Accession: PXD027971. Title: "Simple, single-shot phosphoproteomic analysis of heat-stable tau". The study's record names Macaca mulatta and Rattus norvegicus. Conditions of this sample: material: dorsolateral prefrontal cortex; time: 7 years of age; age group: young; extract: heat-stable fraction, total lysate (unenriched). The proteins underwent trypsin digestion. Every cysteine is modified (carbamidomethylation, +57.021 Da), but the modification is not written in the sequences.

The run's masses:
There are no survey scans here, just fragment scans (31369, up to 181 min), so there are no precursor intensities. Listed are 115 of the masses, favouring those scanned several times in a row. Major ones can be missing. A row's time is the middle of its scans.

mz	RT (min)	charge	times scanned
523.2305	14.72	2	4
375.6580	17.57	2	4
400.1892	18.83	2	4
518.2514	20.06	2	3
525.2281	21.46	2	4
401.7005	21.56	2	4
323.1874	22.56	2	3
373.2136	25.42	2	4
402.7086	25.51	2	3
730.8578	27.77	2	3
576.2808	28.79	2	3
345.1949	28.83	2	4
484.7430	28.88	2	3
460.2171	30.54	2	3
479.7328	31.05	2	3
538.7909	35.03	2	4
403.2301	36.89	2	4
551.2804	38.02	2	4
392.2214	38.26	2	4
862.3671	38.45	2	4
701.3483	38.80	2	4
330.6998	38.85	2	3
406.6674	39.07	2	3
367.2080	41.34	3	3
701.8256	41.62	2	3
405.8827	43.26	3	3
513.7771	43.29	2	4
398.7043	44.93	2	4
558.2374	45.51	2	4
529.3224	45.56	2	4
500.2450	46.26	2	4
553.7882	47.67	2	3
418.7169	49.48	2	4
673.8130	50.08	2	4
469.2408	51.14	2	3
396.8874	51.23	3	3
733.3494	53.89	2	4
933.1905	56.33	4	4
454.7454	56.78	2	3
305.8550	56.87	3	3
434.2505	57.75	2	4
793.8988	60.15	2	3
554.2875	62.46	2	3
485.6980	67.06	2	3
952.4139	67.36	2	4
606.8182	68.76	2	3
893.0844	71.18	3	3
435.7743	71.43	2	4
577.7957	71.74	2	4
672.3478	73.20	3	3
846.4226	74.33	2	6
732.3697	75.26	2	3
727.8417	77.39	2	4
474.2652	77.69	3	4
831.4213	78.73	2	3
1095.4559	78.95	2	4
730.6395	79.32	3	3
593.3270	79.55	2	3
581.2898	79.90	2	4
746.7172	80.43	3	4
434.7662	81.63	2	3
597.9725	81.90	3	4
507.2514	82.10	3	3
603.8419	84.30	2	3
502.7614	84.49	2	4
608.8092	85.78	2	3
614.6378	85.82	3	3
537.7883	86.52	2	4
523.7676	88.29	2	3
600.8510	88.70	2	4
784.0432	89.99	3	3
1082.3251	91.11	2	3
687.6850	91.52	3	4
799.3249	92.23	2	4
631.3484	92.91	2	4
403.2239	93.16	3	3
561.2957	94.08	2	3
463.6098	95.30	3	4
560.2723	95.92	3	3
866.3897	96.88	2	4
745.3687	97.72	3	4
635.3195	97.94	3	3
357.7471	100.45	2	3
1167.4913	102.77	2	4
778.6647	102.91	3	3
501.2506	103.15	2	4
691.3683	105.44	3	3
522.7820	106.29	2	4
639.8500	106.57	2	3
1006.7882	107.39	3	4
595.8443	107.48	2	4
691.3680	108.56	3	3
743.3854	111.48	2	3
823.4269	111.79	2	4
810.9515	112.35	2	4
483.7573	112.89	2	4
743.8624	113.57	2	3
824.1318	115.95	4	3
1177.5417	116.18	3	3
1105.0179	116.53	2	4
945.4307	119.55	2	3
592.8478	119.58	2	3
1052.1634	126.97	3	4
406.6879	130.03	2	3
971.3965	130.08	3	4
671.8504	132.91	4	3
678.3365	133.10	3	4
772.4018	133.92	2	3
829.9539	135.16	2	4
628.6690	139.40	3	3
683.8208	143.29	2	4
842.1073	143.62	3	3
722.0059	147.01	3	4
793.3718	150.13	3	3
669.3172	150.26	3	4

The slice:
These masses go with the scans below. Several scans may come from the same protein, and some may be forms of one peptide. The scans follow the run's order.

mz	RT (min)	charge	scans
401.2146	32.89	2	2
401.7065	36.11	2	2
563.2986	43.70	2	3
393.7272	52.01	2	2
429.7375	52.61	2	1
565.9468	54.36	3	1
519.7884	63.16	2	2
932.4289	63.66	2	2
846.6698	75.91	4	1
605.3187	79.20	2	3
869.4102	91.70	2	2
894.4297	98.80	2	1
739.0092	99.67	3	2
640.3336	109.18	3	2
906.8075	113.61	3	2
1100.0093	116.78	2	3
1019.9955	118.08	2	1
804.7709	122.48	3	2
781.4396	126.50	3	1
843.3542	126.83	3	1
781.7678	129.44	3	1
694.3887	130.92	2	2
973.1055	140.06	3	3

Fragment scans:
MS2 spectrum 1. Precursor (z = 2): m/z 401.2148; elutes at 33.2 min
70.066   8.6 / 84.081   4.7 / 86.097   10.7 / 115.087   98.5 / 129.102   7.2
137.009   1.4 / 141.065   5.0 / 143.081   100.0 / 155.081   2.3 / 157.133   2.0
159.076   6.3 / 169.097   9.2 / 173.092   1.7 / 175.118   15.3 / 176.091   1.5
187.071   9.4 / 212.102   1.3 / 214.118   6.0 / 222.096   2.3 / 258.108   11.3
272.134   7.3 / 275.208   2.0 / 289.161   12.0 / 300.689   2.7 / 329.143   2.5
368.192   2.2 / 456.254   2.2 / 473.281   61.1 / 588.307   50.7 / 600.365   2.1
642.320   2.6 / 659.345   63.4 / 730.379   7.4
Identified fragments: y1+ (175.118), y2+ (289.161), y4+ (473.281), y5+ (588.307), y6+ (659.345), y7+ (730.379), b2+ (143.081), b3+ (214.118), b4+ (329.143), y2-NH3+ (272.134), y4-NH3+ (456.254), y6-NH3+ (642.320), a2+ (115.087), int(AD-CO) (159.076), int(AD) (187.071), int(AAD) (258.108), immonium L/I (86.097)
Interpretation: AAADALNR (prob. 0.99)

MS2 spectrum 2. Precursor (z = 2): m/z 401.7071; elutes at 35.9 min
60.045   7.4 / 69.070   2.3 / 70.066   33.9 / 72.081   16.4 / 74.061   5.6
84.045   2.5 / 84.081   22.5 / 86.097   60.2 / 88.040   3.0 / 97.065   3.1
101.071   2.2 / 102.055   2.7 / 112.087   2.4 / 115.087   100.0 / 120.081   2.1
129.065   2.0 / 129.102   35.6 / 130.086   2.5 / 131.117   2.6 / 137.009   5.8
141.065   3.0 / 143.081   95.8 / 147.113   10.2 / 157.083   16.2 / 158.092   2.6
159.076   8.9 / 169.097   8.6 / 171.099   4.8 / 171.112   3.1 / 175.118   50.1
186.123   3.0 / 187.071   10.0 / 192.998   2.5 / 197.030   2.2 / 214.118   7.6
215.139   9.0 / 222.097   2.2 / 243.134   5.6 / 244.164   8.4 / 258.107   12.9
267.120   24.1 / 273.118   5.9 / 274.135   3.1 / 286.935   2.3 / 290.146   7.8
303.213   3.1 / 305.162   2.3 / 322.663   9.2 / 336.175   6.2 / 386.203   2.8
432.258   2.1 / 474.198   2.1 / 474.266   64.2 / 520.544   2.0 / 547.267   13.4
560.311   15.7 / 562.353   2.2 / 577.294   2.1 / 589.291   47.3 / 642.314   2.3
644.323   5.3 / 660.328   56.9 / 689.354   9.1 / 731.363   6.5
Compared with scan 1, the neutral mass is about 0.98 Da heavier. Shared peaks include scan 1's b2+, b3+ and y1+. Moved by the same mass: that scan's y2+ to 290.146, y4+ to 474.266, y5+ to 589.291, y6+ to 660.328, y7+ to 731.363.
Identified fragments: y1+ (175.118), y2+ (290.146), y4+ (474.266), y5+ (589.291), y6+ (660.328), y7+ (731.363), b2+ (143.081), b3+ (214.118), y1-NH3+ (158.092), y2-NH3+ (273.118), y3-NH3+ (386.203), y6-H2O+ (642.314), a2+ (115.087), a3+ (186.123), int(AD-CO) (159.076), int(AD) (187.071), int(AAD) (258.107), immonium L/I (86.097), immonium D (88.040), immonium R-NH3 (112.087)
Interpretation: AAADALN[+0.9840]R (prob. 0.99)

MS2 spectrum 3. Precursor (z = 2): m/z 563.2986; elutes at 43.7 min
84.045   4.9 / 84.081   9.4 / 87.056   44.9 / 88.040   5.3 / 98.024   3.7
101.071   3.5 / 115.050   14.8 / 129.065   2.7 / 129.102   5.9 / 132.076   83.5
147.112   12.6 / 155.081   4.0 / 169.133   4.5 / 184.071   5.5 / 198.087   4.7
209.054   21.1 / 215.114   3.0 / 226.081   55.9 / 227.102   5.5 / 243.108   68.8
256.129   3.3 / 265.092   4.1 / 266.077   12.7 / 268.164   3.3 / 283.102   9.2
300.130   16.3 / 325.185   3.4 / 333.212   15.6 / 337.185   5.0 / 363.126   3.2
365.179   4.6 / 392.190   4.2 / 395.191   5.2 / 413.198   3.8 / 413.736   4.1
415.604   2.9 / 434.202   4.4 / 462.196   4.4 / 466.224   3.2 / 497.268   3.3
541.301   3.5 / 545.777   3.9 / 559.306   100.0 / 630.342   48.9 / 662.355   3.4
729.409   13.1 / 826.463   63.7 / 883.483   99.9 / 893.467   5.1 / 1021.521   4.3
Identified fragments: y1+ (147.112), y3+ (333.212), y5+ (559.306), y6+ (630.342), y7+ (729.409), y8+ (826.463), y8++ (413.736), y9+ (883.483), b2+ (243.108), b3+ (300.130), y1-H2O+ (129.102), y5-H2O+ (541.301), y10-H2O++ (497.268), b2-NH3+ (226.081), b3-NH3+ (283.102), a1+ (87.056), a2+ (215.114), int(GP) (155.081), int(PE) (227.102), int(PVA) (268.164), int(GPVA) (325.185), int(PESV) (413.198), immonium E-H2O (84.045), immonium K-NH3 (84.081), immonium Q (101.071)
Interpretation: NQGPVAPESVK (prob. 0.99)

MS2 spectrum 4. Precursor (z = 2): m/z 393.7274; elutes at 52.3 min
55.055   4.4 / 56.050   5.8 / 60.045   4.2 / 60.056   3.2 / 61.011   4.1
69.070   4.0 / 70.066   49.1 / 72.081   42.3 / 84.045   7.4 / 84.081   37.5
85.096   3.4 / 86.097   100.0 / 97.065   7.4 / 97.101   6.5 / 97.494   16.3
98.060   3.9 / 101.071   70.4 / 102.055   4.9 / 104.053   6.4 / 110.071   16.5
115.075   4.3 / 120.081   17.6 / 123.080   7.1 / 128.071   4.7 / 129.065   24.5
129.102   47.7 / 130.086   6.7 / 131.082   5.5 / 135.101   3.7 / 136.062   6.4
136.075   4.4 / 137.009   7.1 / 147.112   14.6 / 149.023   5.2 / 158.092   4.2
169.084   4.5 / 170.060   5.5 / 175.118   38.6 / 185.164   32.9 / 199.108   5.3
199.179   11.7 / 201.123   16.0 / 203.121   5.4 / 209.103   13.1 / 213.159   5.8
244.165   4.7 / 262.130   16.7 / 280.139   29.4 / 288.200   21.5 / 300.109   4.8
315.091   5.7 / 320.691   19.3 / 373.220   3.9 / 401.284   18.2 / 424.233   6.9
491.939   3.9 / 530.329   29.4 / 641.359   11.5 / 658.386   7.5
Identified fragments: y1+ (175.118), y2+ (288.200), y3+ (401.284), y4+ (530.329), y5+ (658.386), b2+ (129.065), y1-NH3+ (158.092), y5-NH3+ (641.359), y5-H2O++ (320.691), a2+ (101.071), immonium E-H2O (84.045), immonium L/I (86.097), immonium E (102.055)
Interpretation: GAQELIR (prob. 0.80); else GAQELLR (prob. 0.10); else GAQEIIR (prob. 0.10)
These differ only by I and L, which have the same mass.

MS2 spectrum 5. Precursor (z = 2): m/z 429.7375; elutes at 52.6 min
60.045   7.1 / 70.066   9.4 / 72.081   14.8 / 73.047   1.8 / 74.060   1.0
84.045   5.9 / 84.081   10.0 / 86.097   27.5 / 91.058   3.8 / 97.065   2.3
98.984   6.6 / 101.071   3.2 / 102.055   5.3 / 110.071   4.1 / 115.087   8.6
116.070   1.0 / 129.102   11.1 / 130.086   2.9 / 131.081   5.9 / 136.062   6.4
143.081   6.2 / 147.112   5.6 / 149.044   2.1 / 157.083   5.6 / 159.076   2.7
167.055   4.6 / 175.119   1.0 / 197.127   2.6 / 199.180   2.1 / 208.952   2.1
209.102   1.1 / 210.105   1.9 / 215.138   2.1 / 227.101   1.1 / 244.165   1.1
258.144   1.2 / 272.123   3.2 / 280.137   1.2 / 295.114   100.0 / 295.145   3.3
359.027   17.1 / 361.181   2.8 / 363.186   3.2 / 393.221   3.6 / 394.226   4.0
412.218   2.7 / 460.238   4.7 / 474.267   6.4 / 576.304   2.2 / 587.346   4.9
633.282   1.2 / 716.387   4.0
Identified fragments: y1+ (175.119), y3+ (361.181), y4+ (474.267), y5+ (587.346), y6+ (716.387), b2+ (143.081), b3+ (272.123), a2+ (115.087), immonium E-H2O (84.045), immonium L/I (86.097), immonium E (102.055)
Interpretation: AAEILEGR (prob. 0.99)

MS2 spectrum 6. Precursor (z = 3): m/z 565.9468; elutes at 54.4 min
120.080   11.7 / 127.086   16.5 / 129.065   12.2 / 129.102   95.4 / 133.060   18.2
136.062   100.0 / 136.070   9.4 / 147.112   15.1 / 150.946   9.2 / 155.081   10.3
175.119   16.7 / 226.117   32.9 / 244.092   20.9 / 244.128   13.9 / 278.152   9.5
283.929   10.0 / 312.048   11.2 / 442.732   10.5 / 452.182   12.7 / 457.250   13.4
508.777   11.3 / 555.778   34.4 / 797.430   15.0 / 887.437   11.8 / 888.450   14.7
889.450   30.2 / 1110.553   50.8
Identified fragments: y1+ (175.119), y4+ (457.250), y7+ (797.430), y8++ (442.732), y10+ (1110.553), y10++ (555.778), b2+ (244.092), int(GSV-H2O) (226.117), int(GSV) (244.128)
Interpretation: DQGSVVPESPKDQGPR (prob. 0.90)

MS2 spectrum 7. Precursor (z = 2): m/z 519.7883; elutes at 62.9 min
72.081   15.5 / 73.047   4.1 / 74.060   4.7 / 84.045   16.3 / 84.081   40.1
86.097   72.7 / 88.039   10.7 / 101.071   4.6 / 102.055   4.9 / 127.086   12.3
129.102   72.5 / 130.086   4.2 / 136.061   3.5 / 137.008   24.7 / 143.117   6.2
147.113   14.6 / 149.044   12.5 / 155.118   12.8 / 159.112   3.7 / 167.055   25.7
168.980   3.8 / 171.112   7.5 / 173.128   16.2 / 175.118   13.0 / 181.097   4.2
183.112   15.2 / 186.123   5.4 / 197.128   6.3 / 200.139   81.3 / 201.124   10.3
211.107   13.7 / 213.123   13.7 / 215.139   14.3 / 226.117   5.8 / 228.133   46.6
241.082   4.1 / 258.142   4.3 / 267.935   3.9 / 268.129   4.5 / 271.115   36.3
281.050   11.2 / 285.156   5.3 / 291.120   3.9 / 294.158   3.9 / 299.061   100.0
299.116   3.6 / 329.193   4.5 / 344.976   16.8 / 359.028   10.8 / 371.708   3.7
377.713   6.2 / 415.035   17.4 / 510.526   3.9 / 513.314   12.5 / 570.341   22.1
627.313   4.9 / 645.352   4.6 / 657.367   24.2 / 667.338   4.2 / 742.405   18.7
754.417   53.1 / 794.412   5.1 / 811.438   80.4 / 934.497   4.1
Identified fragments: y1+ (175.118), y4+ (513.314), y5+ (570.341), y6+ (657.367), y7+ (754.417), y7++ (377.713), y8+ (811.438), b2+ (228.133), b3+ (285.156), y8-NH3+ (794.412), b2-NH3+ (211.107), b3-NH3+ (268.129), a2+ (200.139), int(LG-CO) (143.117), int(LG) (171.112), int(PQ) (226.117), immonium Q-NH3 (84.045), immonium L/I (86.097), immonium Q (101.071)
Interpretation: NLGPSGPQLR (prob. 0.99)

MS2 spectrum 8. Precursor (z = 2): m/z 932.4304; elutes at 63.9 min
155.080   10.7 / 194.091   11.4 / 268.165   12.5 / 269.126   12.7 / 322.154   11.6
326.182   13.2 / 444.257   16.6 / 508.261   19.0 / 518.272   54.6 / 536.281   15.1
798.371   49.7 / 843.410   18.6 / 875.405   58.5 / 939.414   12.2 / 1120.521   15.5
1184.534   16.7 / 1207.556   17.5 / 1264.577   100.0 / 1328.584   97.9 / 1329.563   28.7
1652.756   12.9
Identified fragments: y2+ (322.154), y4+ (508.261), y9+ (939.414), y12+ (1184.534), y14+ (1328.584), y17++ (798.371), y18+ (1652.756), y19++ (875.405), b4+ (269.126), b7+ (536.281), y4-CH4SO+ (444.257), y12-CH4SO+ (1120.521), y13-CH4SO+ (1207.556), y14-CH4SO+ (1264.577), y19-CH4SO++ (843.410), b3-H2O+ (194.091), b7-H2O+ (518.272), int(GP) (155.080), int(PGL) (268.165)
Interpretation: GGPGPGLGSGSTSGTADSVM[+15.9949]R (prob. 0.90)

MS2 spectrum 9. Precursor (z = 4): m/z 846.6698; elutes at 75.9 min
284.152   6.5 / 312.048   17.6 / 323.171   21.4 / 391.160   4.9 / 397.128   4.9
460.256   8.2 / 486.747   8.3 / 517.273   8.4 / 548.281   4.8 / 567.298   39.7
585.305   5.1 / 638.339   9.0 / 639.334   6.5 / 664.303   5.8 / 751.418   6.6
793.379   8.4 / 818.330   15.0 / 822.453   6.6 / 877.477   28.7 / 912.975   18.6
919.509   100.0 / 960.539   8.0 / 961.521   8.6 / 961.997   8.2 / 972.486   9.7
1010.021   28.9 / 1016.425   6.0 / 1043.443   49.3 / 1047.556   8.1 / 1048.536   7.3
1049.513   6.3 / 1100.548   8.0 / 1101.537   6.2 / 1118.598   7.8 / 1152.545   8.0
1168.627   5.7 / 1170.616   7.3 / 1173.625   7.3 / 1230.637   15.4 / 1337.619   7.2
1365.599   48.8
Identified fragments: y5+ (567.298), y5++ (284.152), y6+ (638.339), y7+ (751.418), y8+ (822.453), y9+ (919.509), y9++ (460.256), y10+ (1047.556), y11+ (1118.598), y17++ (912.975), y19++ (1010.021), b7+ (818.330), b10+ (1043.443), b13+ (1365.599), int(PPQ) (323.171), int(PPQPP) (517.273), int(PPPQQ) (548.281)
Interpretation: YSEATEHPGAPPQPPPPQQQQAQPALAPHSAR (prob. 0.90)

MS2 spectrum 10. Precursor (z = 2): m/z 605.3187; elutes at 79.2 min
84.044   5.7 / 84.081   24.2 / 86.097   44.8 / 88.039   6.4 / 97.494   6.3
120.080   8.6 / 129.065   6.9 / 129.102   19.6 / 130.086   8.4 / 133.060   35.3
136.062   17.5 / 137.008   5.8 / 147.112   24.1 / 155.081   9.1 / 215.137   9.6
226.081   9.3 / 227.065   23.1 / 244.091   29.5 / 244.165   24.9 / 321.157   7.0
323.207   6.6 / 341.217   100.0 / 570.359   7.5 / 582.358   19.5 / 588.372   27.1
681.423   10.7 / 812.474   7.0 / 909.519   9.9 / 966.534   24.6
Identified fragments: y1+ (147.112), y2+ (244.165), y3+ (341.217), y5+ (582.358), y6+ (681.423), y7+ (812.474), y8+ (909.519), y9+ (966.534), b2+ (244.091), y1-H2O+ (129.102), y1-NH3+ (130.086), y3-H2O+ (323.207), b2-H2O+ (226.081), b2-NH3+ (227.065), a1+ (88.039), int(GP) (155.081), immonium Q-NH3 (84.044), immonium K-NH3 (84.081), immonium L/I (86.097)
Interpretation: DQGPMVLQPPK (prob. 0.99)

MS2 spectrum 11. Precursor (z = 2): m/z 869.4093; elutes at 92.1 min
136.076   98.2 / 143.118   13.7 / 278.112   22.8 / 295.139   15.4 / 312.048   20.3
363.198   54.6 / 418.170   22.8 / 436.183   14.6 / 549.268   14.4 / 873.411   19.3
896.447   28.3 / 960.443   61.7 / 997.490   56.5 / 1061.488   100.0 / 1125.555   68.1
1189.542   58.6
Identified fragments: y3+ (363.198), y7+ (873.411), y8+ (960.443), y9+ (1061.488), y10+ (1189.542), b5+ (436.183), b6+ (549.268), y8-CH4SO+ (896.447), y9-CH4SO+ (997.490), y10-CH4SO+ (1125.555), b5-H2O+ (418.170), int(YGG) (278.112), immonium Y (136.076)
Interpretation: SAYGGLQTSSYLM[+15.9949]STR (prob. 0.90)

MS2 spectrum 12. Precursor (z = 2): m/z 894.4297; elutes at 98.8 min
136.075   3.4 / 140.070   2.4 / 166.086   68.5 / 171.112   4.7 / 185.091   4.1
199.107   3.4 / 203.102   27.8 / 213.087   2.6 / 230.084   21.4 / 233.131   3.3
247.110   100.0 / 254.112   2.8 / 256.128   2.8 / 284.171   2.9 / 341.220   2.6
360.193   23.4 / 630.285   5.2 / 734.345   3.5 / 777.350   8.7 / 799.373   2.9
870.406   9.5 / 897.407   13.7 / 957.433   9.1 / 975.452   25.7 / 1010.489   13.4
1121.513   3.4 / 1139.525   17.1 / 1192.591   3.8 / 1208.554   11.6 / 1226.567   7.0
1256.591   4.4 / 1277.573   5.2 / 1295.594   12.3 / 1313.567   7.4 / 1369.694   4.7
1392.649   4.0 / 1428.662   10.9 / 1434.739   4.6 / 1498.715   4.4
Identified fragments: y2+ (203.102), y13+ (1428.662), b2+ (247.110), b3+ (360.193), b11+ (1256.591), b13+ (1498.715), y2-H2O+ (185.091), b11-CH4SO+ (1192.591), immonium Y (136.075)
Interpretation: VM[+15.9949]IPTAPHTEYIESSP (prob. 0.90)

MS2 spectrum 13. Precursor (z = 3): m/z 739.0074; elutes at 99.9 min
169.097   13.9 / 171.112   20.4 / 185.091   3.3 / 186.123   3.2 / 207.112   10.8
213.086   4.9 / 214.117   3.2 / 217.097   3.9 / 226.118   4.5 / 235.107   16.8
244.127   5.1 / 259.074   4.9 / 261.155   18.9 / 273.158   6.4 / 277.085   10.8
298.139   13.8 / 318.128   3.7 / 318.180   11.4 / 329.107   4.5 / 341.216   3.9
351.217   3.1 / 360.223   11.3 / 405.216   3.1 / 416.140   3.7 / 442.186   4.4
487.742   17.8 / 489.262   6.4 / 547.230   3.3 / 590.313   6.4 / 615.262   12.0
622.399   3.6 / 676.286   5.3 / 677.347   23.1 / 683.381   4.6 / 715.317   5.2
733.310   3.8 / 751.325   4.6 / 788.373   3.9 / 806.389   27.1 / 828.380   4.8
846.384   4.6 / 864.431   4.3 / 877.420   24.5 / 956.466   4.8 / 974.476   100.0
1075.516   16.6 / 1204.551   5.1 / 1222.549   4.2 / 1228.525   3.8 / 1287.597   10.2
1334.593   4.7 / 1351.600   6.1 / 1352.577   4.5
Identified fragments: y2+ (261.155), y3+ (360.223), y4+ (489.262), y5+ (590.313), y6+ (677.347), y7+ (806.389), y8+ (877.420), y9+ (974.476), y9++ (487.742), y10+ (1075.516), y11+ (1222.549), y12+ (1351.600), b2+ (171.112), b3+ (318.180), b4+ (405.216), b8+ (751.325), y2-NH3+ (244.127), y7-H2O+ (788.373), y9-H2O+ (956.466), y11-H2O+ (1204.551), y12-CH4SO+ (1287.597), b7-H2O+ (676.286), b8-H2O+ (733.310), int(PA) (169.097), int(VN-CO) (186.123), int(FS-CO) (207.112), int(VN) (214.117), int(FS-H2O) (217.097), int(FS) (235.107), int(EM[+15.9949]-H2O) (259.074), int(EM[+15.9949]) (277.085), int(PAE) (298.139), int(EST) (318.128), int(PAESTE) (615.262)
Interpretation: GLFSSDSGIEM[+15.9949]TPAESTEVNK (prob. 0.99)

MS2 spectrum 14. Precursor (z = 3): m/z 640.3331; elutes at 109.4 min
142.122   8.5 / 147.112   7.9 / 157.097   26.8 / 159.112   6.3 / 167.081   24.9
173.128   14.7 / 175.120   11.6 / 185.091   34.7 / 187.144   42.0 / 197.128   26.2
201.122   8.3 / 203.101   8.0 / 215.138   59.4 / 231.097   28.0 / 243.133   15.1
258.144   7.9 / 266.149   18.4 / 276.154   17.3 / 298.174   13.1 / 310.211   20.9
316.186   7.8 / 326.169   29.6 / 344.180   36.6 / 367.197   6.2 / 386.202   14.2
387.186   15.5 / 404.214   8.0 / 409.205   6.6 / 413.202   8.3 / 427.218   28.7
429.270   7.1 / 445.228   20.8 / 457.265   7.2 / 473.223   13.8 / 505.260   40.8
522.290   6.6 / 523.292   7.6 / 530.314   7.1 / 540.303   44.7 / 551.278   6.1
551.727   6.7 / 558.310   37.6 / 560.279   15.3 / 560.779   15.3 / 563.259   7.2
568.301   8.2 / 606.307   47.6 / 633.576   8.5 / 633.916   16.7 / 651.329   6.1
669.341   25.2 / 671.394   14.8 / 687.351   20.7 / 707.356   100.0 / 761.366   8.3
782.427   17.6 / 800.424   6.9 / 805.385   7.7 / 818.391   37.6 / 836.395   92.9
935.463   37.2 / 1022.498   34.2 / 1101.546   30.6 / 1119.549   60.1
Identified fragments: y1+ (147.112), y2+ (276.154), y3+ (404.214), y4+ (505.260), y5+ (606.307), y6+ (707.356), y7+ (836.395), y8+ (935.463), y9+ (1022.498), y10+ (1119.549), y10++ (560.279), b2+ (215.138), b4+ (429.270), b5+ (558.310), b6+ (671.394), y2-H2O+ (258.144), y3-H2O+ (386.202), y3-NH3+ (387.186), y7-H2O+ (818.391), y10-H2O+ (1101.546), y10-H2O++ (551.278), b2-H2O+ (197.128), b3-H2O+ (310.211), b5-H2O+ (540.303), b7-H2O+ (782.427), a2+ (187.144), a5+ (530.314), int(PS-CO) (157.097), int(PS-H2O) (167.081), int(PS) (185.091), int(TT) (203.101), int(TE) (231.097), int(EI) (243.133), int(TLT-H2O) (298.174), int(TLT) (316.186), int(LTE-H2O) (326.169), int(LTE) (344.180), int(EPSV) (413.202), int(IEPS) (427.218), int(TLTE) (445.228), int(LTEI) (457.265), int(TEIE) (473.223), y10++ M+1 (560.779)
Interpretation: ITLTEIEPSVETTTQEK (prob. 0.99)

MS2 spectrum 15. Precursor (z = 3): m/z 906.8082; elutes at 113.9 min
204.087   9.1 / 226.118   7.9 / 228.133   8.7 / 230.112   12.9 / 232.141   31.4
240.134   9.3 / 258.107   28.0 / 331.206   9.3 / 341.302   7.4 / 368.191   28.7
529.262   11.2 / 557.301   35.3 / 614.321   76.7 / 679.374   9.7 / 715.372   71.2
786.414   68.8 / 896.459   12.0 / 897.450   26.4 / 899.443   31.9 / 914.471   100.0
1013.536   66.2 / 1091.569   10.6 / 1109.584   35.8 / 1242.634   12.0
Identified fragments: y2+ (232.141), y3+ (331.206), y5+ (557.301), y6+ (614.321), y7+ (715.372), y8+ (786.414), y9+ (914.471), y10+ (1013.536), y12+ (1242.634), b3+ (258.107), b9+ (899.443), b11+ (1109.584), y9-H2O+ (896.459), y9-NH3+ (897.450), b11-H2O+ (1091.569), a3+ (230.112), int(QV) (228.133), int(PAA) (240.134), int(PAAQ) (368.191)
Interpretation: AEGLGLEQTPLPAAQTQVQATGPEVGR (prob. 0.90)

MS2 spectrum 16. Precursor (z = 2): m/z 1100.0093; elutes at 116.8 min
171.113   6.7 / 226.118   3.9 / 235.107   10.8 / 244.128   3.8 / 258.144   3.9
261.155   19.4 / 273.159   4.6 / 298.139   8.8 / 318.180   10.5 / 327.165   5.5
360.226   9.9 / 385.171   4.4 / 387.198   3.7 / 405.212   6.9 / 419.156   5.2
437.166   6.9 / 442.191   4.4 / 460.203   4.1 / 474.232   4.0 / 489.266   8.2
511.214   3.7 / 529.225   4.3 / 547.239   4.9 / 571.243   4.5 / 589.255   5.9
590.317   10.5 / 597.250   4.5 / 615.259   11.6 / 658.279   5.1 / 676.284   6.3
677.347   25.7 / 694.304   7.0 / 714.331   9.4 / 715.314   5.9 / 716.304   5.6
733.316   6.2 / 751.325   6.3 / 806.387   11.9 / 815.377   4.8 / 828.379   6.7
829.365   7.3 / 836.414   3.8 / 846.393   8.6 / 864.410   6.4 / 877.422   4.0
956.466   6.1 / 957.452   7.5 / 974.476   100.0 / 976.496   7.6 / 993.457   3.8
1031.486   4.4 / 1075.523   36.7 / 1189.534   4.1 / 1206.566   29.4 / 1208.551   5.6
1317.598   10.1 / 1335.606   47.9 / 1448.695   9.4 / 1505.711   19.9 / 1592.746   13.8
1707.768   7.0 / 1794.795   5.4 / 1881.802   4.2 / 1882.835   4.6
Compared with scan 13, the neutral mass is about 16.00 Da lighter. Shared peaks include scan 13's y3+, y4+, y5+, y6+, y7+, y8+, y9+ and y10+. Moved by the same mass: that scan's y11+ to 1206.566, y12+ to 1335.606.
Identified fragments: y2+ (261.155), y3+ (360.226), y4+ (489.266), y5+ (590.317), y6+ (677.347), y7+ (806.387), y8+ (877.422), y9+ (974.476), y10+ (1075.523), y11+ (1206.566), y12+ (1335.606), y13+ (1448.695), y14+ (1505.711), y15+ (1592.746), y16+ (1707.768), y17+ (1794.795), b2+ (171.113), b3+ (318.180), b4+ (405.212), b7+ (694.304), b8+ (751.325), b9+ (864.410), b10+ (993.457), y2-NH3+ (244.128), y9-H2O+ (956.466), y9-NH3+ (957.452), y11-NH3+ (1189.534), y12-H2O+ (1317.598), b4-H2O+ (387.198), b5-H2O+ (474.232), b6-H2O+ (589.255), b8-H2O+ (733.316), b9-H2O+ (846.393), a9+ (836.414), int(FS) (235.107), int(SGI) (258.144), int(PAE) (298.139), int(PAES) (385.171), int(FSSD) (437.166), int(PAESTE) (615.259)
Interpretation: GLFSSDSGIEMTPAESTEVNK (prob. 0.99)

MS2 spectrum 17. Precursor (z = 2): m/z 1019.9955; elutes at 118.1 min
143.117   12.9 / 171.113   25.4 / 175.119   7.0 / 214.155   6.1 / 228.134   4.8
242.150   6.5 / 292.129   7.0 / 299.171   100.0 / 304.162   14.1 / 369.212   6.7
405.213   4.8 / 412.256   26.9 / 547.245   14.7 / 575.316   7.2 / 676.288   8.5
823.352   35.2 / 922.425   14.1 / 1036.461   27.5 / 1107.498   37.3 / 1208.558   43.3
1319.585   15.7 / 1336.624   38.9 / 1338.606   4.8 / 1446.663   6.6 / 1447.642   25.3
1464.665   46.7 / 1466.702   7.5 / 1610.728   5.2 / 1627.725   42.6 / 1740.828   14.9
Identified fragments: y1+ (175.119), y2+ (304.162), y4+ (547.245), y5+ (676.288), y6+ (823.352), y7+ (922.425), y8+ (1036.461), y9+ (1107.498), y10+ (1208.558), y11+ (1336.624), y12+ (1464.665), y13+ (1627.725), y14+ (1740.828), b2+ (171.113), b3+ (299.171), b4+ (412.256), b5+ (575.316), y11-NH3+ (1319.585), y12-H2O+ (1446.663), y12-NH3+ (1447.642), y13-NH3+ (1610.728), a2+ (143.117), int(QL-CO) (214.155), int(VQ) (228.134), int(QL) (242.150), int(YQ) (292.129), int(QLY) (405.213)
Interpretation: AVQLYQQTANVFENEER (prob. 0.99)

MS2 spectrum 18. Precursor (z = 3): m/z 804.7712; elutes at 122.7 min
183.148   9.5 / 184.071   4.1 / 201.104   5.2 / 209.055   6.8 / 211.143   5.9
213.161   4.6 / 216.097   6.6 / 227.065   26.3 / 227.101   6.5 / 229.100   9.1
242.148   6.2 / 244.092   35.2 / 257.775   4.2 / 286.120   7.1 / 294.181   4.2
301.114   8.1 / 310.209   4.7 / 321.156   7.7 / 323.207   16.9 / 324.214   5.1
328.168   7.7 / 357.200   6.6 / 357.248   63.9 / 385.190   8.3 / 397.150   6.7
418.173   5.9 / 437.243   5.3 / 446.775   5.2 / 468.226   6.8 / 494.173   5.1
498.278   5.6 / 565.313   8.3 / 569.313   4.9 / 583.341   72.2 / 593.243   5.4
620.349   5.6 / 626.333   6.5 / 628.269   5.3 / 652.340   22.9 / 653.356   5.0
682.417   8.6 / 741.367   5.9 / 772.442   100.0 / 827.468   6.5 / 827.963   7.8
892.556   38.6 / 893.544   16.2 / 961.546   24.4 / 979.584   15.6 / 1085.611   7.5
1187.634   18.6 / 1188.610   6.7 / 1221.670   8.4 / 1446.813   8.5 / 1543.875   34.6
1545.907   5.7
Compared with scan 10, this peptide measures about 1202.67 Da heavier. The peaks in common include that scan's b2+. Shifted by that mass: that scan's y2+ to 1446.813 (y13+ here), y3+ to 1543.875 (y14+ here).
Identified fragments: y3+ (357.248), y5+ (583.341), y6+ (682.417), y8+ (892.556), y8++ (446.775), y9+ (979.584), y11+ (1221.670), y13+ (1446.813), y14+ (1543.875), y14++ (772.442), b2+ (244.092), b3+ (301.114), b6+ (628.269), b7+ (741.367), y15-H2O++ (827.468), y15-NH3++ (827.963), b2-NH3+ (227.065), a2+ (216.097), int(PI-CO) (183.148), int(PM-CO) (201.104), int(PI) (211.143), int(VL) (213.161), int(PE) (227.101), int(PM) (229.100), int(LQ) (242.148), int(GPM) (286.120), int(PIV) (310.209), int(PPK) (323.207), int(PMV) (328.168), int(GPMV) (385.190), int(PMVLQ) (569.313), int(PPKNQS) (652.340)
Interpretation: DQGPMVLQPPKNQSPIVPEPLK (prob. 0.99)

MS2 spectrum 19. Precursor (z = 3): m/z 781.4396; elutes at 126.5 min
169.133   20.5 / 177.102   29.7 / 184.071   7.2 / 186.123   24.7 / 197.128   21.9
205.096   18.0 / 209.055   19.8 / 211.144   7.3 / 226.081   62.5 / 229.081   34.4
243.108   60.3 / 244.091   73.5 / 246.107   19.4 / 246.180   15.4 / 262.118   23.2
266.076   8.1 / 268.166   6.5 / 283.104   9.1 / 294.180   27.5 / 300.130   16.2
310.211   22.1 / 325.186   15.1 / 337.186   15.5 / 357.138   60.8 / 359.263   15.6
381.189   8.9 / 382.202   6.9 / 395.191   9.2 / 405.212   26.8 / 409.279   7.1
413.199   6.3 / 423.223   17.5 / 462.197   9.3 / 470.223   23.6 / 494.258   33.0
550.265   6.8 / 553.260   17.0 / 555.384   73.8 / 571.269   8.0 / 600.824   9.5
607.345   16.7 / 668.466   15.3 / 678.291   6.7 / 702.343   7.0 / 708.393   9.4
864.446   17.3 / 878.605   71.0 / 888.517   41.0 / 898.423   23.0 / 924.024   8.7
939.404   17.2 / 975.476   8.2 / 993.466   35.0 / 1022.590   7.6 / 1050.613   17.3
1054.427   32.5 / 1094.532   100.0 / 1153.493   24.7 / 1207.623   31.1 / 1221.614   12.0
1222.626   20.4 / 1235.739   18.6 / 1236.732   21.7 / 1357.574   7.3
Identified fragments: y2+ (246.180), y3+ (359.263), y5+ (555.384), y6+ (668.466), y8+ (878.605), y11+ (1235.739), y16++ (888.517), y17++ (924.024), y20++ (1050.613), b2+ (243.108), b3+ (300.130), b12+ (1221.614), b2-NH3+ (226.081), b3-NH3+ (283.104), b6-NH3+ (550.265), int(PVA) (268.166), int(LPV) (310.211), int(GPVA) (325.186), int(PVLV) (409.279), int(PESV) (413.199), int(PVAPE) (494.258)
Interpretation: NQGPVAPESVKNQDPILPVLVK (prob. 0.99)

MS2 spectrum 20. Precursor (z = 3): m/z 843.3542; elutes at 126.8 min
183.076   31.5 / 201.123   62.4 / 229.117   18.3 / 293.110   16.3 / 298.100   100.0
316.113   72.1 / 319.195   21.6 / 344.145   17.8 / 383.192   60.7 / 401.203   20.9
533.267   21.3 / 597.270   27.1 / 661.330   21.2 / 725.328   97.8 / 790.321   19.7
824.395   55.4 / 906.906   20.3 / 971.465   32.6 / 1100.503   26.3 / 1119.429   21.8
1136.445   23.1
Identified fragments: none
Interpretation: no confident match

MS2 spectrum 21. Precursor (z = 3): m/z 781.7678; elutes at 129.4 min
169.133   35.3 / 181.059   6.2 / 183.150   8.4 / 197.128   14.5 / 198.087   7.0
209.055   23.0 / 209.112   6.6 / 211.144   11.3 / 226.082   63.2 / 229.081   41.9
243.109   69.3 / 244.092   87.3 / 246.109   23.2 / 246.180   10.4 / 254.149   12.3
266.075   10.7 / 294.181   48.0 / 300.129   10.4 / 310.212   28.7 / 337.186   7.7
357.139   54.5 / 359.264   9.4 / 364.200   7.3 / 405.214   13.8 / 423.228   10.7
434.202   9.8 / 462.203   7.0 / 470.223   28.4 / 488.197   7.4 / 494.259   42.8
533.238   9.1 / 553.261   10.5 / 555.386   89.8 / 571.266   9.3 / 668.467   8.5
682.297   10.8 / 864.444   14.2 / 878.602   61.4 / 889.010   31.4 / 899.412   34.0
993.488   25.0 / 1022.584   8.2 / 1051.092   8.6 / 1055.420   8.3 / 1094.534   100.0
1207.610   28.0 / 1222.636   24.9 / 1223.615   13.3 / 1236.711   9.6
Relative to scan 19, this peptide measures about 0.98 Da heavier. Shared peaks include scan 19's b2+, b3+, y2+, y3+, y5+, y6+ and y8+. Moved by the same mass, divided by the ion's charge: scan 19's y11+ to 1236.711, y16++ to 889.010, y20++ to 1051.092.
Identified fragments: y2+ (246.180), y3+ (359.264), y5+ (555.386), y6+ (668.467), y8+ (878.602), y11+ (1236.711), y16++ (889.010), y19++ (1022.584), y20++ (1051.092), b2+ (243.109), b3+ (300.129), b2-NH3+ (226.082), int(GPV) (254.149), int(LPV) (310.212), int(PVAPE) (494.259)
Interpretation: NQGPVAPESVKN[+0.9840]QDPILPVLVK (prob. 0.65); else NQGPVAPESVKNQ[+0.9840]DPILPVLVK (prob. 0.25)
Same sequence; the site is what is uncertain.

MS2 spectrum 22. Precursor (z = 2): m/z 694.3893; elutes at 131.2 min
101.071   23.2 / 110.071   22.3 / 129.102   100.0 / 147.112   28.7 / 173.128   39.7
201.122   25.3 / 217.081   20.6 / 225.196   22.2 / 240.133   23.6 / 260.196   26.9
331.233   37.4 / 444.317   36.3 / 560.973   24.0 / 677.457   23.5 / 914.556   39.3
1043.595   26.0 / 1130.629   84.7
Identified fragments: y1+ (147.112), y2+ (260.196), y3+ (331.233), y4+ (444.317), y8+ (914.556), y9+ (1043.595), y10+ (1130.629), y1-H2O+ (129.102), b3-H2O+ (240.133), int(SI-CO) (173.128), int(SI) (201.122), int(SE) (217.081)
Interpretation: GSISEDELIIAIK (prob. 0.99)

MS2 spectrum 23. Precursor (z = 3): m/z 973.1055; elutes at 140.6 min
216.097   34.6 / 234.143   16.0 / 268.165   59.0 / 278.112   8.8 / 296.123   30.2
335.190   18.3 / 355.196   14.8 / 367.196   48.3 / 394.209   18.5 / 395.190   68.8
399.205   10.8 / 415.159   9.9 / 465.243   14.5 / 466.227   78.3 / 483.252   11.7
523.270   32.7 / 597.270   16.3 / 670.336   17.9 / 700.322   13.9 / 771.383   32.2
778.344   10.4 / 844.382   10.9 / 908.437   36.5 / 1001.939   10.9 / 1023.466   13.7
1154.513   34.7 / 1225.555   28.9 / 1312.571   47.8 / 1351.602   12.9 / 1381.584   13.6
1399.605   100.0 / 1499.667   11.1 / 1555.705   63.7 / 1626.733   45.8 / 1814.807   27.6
Identified fragments: y2+ (234.143), y3+ (335.190), y5+ (523.270), y6+ (670.336), y7+ (771.383), y8+ (908.437), y9+ (1023.466), y10+ (1154.513), y11+ (1225.555), y12+ (1312.571), y13+ (1399.605), y15+ (1555.705), y15++ (778.344), y16+ (1626.733), y18+ (1814.807), y20++ (1001.939), y27++ (1351.602), b2+ (216.097), b5+ (483.252), b8+ (844.382), y13-H2O+ (1381.584), b3-NH3+ (296.123), b4-H2O+ (394.209), b4-NH3+ (395.190), b5-H2O+ (465.243), b5-NH3+ (466.227), b6-NH3+ (597.270), int(PVA) (268.165), int(SPVA) (355.196), int(PVAM) (399.205)
Interpretation: QSPVAMETASTGMAGVSSAMDHTFSTTSK (prob. 0.99)

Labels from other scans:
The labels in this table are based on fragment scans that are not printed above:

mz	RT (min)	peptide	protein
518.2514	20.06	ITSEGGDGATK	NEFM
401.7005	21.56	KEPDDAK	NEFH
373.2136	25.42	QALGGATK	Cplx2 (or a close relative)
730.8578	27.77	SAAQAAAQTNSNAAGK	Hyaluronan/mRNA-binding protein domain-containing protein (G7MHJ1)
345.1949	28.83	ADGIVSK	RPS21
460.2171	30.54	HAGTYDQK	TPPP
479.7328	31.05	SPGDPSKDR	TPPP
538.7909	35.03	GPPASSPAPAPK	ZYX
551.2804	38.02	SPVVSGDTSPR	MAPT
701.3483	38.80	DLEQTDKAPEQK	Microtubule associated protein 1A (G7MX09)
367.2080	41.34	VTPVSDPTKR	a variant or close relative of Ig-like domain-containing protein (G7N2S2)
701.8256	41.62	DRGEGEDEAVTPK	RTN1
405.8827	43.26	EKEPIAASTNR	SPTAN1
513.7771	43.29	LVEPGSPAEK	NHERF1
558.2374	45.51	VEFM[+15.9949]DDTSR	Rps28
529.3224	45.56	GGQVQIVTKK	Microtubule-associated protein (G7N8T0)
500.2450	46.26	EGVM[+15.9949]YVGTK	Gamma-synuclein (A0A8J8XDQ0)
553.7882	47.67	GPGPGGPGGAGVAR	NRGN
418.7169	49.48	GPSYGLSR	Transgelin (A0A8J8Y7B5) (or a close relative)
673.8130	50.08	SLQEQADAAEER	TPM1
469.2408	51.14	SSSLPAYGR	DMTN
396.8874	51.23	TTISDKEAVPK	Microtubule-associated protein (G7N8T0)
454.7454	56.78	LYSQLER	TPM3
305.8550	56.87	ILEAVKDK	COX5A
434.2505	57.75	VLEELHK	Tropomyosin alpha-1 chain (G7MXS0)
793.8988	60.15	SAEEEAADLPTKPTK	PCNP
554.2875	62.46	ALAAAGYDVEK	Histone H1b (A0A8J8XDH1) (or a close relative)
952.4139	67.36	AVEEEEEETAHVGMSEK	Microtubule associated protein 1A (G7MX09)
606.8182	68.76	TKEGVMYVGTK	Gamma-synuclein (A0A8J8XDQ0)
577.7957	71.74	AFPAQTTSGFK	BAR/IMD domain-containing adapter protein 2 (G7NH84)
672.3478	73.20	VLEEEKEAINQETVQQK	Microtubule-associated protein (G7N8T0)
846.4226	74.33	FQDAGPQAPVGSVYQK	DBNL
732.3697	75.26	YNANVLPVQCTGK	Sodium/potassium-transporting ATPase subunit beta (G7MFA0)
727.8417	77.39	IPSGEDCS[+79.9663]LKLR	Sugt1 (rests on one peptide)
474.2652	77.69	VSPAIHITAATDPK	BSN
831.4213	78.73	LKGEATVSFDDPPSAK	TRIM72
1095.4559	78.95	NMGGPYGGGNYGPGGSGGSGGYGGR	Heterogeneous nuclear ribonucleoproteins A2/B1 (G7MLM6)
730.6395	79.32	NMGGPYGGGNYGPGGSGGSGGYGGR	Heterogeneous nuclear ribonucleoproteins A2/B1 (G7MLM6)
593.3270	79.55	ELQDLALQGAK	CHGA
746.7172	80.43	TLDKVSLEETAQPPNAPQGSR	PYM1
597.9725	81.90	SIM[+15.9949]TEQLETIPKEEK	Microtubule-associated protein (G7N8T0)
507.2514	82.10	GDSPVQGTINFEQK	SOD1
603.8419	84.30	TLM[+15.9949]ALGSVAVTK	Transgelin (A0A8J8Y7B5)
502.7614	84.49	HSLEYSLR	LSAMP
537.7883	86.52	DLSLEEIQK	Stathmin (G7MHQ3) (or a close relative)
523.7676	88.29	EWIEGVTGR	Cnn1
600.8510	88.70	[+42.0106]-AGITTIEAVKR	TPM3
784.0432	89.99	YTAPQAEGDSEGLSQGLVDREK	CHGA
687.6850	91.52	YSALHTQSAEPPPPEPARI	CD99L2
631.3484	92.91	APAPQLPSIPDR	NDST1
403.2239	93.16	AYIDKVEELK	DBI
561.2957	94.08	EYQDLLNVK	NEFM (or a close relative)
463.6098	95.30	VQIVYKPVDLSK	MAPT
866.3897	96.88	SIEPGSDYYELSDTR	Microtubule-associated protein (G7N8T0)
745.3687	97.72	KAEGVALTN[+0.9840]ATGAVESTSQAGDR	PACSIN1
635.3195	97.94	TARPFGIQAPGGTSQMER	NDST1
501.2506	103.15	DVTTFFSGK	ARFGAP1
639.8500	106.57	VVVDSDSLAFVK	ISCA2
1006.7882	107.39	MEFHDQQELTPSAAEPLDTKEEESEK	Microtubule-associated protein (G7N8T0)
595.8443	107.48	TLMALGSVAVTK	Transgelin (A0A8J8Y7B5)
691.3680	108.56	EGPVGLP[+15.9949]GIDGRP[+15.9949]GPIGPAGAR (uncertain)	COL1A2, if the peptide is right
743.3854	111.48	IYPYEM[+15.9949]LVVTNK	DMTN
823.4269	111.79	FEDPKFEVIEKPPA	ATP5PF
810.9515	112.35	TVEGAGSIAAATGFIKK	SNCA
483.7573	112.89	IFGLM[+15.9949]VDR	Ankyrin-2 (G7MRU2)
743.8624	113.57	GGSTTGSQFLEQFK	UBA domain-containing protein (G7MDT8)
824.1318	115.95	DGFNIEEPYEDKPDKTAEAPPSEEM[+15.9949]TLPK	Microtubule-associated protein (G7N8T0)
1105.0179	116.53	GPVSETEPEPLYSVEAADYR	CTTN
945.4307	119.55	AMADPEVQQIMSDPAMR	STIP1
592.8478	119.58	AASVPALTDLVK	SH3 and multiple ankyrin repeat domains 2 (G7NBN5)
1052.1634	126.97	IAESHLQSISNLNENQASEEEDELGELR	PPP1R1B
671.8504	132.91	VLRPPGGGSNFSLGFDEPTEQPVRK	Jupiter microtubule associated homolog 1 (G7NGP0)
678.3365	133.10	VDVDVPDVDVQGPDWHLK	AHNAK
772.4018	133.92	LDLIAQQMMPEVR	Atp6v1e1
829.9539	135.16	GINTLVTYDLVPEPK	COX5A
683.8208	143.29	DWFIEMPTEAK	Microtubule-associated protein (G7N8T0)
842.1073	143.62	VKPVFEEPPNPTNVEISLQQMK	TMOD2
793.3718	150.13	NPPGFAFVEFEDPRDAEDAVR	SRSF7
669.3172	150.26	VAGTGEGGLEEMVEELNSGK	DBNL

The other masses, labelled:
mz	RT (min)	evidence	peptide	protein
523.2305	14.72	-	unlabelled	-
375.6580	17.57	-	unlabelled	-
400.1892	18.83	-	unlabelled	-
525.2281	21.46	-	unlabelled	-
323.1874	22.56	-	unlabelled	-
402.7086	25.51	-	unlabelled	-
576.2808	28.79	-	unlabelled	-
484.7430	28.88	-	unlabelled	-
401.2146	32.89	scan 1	AAADALNR	MAP6
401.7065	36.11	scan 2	AAADALN[+0.9840]R	MAP6
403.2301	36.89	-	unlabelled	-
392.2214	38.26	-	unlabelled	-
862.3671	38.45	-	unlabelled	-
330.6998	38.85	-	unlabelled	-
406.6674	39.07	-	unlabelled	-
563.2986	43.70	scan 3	NQGPVAPESVK	MAP6
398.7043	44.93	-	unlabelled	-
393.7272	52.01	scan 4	GAQELIR (I or L uncertain)	ICAM5
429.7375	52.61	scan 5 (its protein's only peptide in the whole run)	AAEILEGR	TMEM171 (rests on one peptide)
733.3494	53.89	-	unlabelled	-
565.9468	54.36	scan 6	DQGSVVPESPKDQGPR	MAP6
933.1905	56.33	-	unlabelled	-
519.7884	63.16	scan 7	NLGPSGPQLR	Syntaxin-12 (G7MHZ1)
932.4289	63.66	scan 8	GGPGPGLGSGSTSGTADSVM[+15.9949]R	MAP6
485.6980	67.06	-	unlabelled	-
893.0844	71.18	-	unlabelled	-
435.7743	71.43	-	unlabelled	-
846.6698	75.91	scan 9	YSEATEHPGAPPQPPPPQQQQAQPALAPHSAR	MAP6
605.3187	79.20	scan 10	DQGPMVLQPPK	MAP6
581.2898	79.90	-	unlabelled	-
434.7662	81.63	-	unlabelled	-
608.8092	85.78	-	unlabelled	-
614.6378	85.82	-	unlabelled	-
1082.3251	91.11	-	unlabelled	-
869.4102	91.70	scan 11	SAYGGLQTSSYLM[+15.9949]STR	NEFL
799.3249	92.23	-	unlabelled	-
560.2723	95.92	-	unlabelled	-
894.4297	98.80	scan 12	VM[+15.9949]IPTAPHTEYIESSP	MAP6
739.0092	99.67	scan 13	GLFSSDSGIEM[+15.9949]TPAESTEVNK	RTN1
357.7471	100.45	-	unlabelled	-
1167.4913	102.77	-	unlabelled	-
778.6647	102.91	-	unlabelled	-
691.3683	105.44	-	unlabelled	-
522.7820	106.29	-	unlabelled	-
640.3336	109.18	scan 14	ITLTEIEPSVETTTQEK	RTN1
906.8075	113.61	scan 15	AEGLGLEQTPLPAAQTQVQATGPEVGR	MAP6
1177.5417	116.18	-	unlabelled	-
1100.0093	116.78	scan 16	GLFSSDSGIEMTPAESTEVNK	RTN1
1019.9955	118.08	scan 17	AVQLYQQTANVFENEER	Gamma-soluble NSF attachment protein (F6Z0B6)
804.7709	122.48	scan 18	DQGPMVLQPPKNQSPIVPEPLK	MAP6
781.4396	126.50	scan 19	NQGPVAPESVKNQDPILPVLVK	MAP6
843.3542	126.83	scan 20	unlabelled	-
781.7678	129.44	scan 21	NQGPVAPESVKN[+0.9840]QDPILPVLVK (site uncertain)	MAP6
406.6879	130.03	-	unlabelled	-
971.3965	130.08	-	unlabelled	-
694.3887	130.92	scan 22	GSISEDELIIAIK	RTN1
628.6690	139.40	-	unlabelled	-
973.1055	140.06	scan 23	QSPVAMETASTGMAGVSSAMDHTFSTTSK	RTN1
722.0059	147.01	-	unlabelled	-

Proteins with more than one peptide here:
- Scans 1, 2, 3, 6, 8, 9, 10, 12, 15, 18, 19 and 21: 10 peptides of Microtubule associated protein 6 (MAP6, A0A5F8AFI8). These scans cover residues 33-64, 103-123, 252-278, 281-288, 551-566, 683-726 and 777-792 of its 792 residues.
- Scans 13, 14, 16, 22 and 23: 4 peptides of Reticulon (RTN1, F7HG99). These scans cover residues 70-98, 160-180, 283-299 and 349-361 of its 774 residues.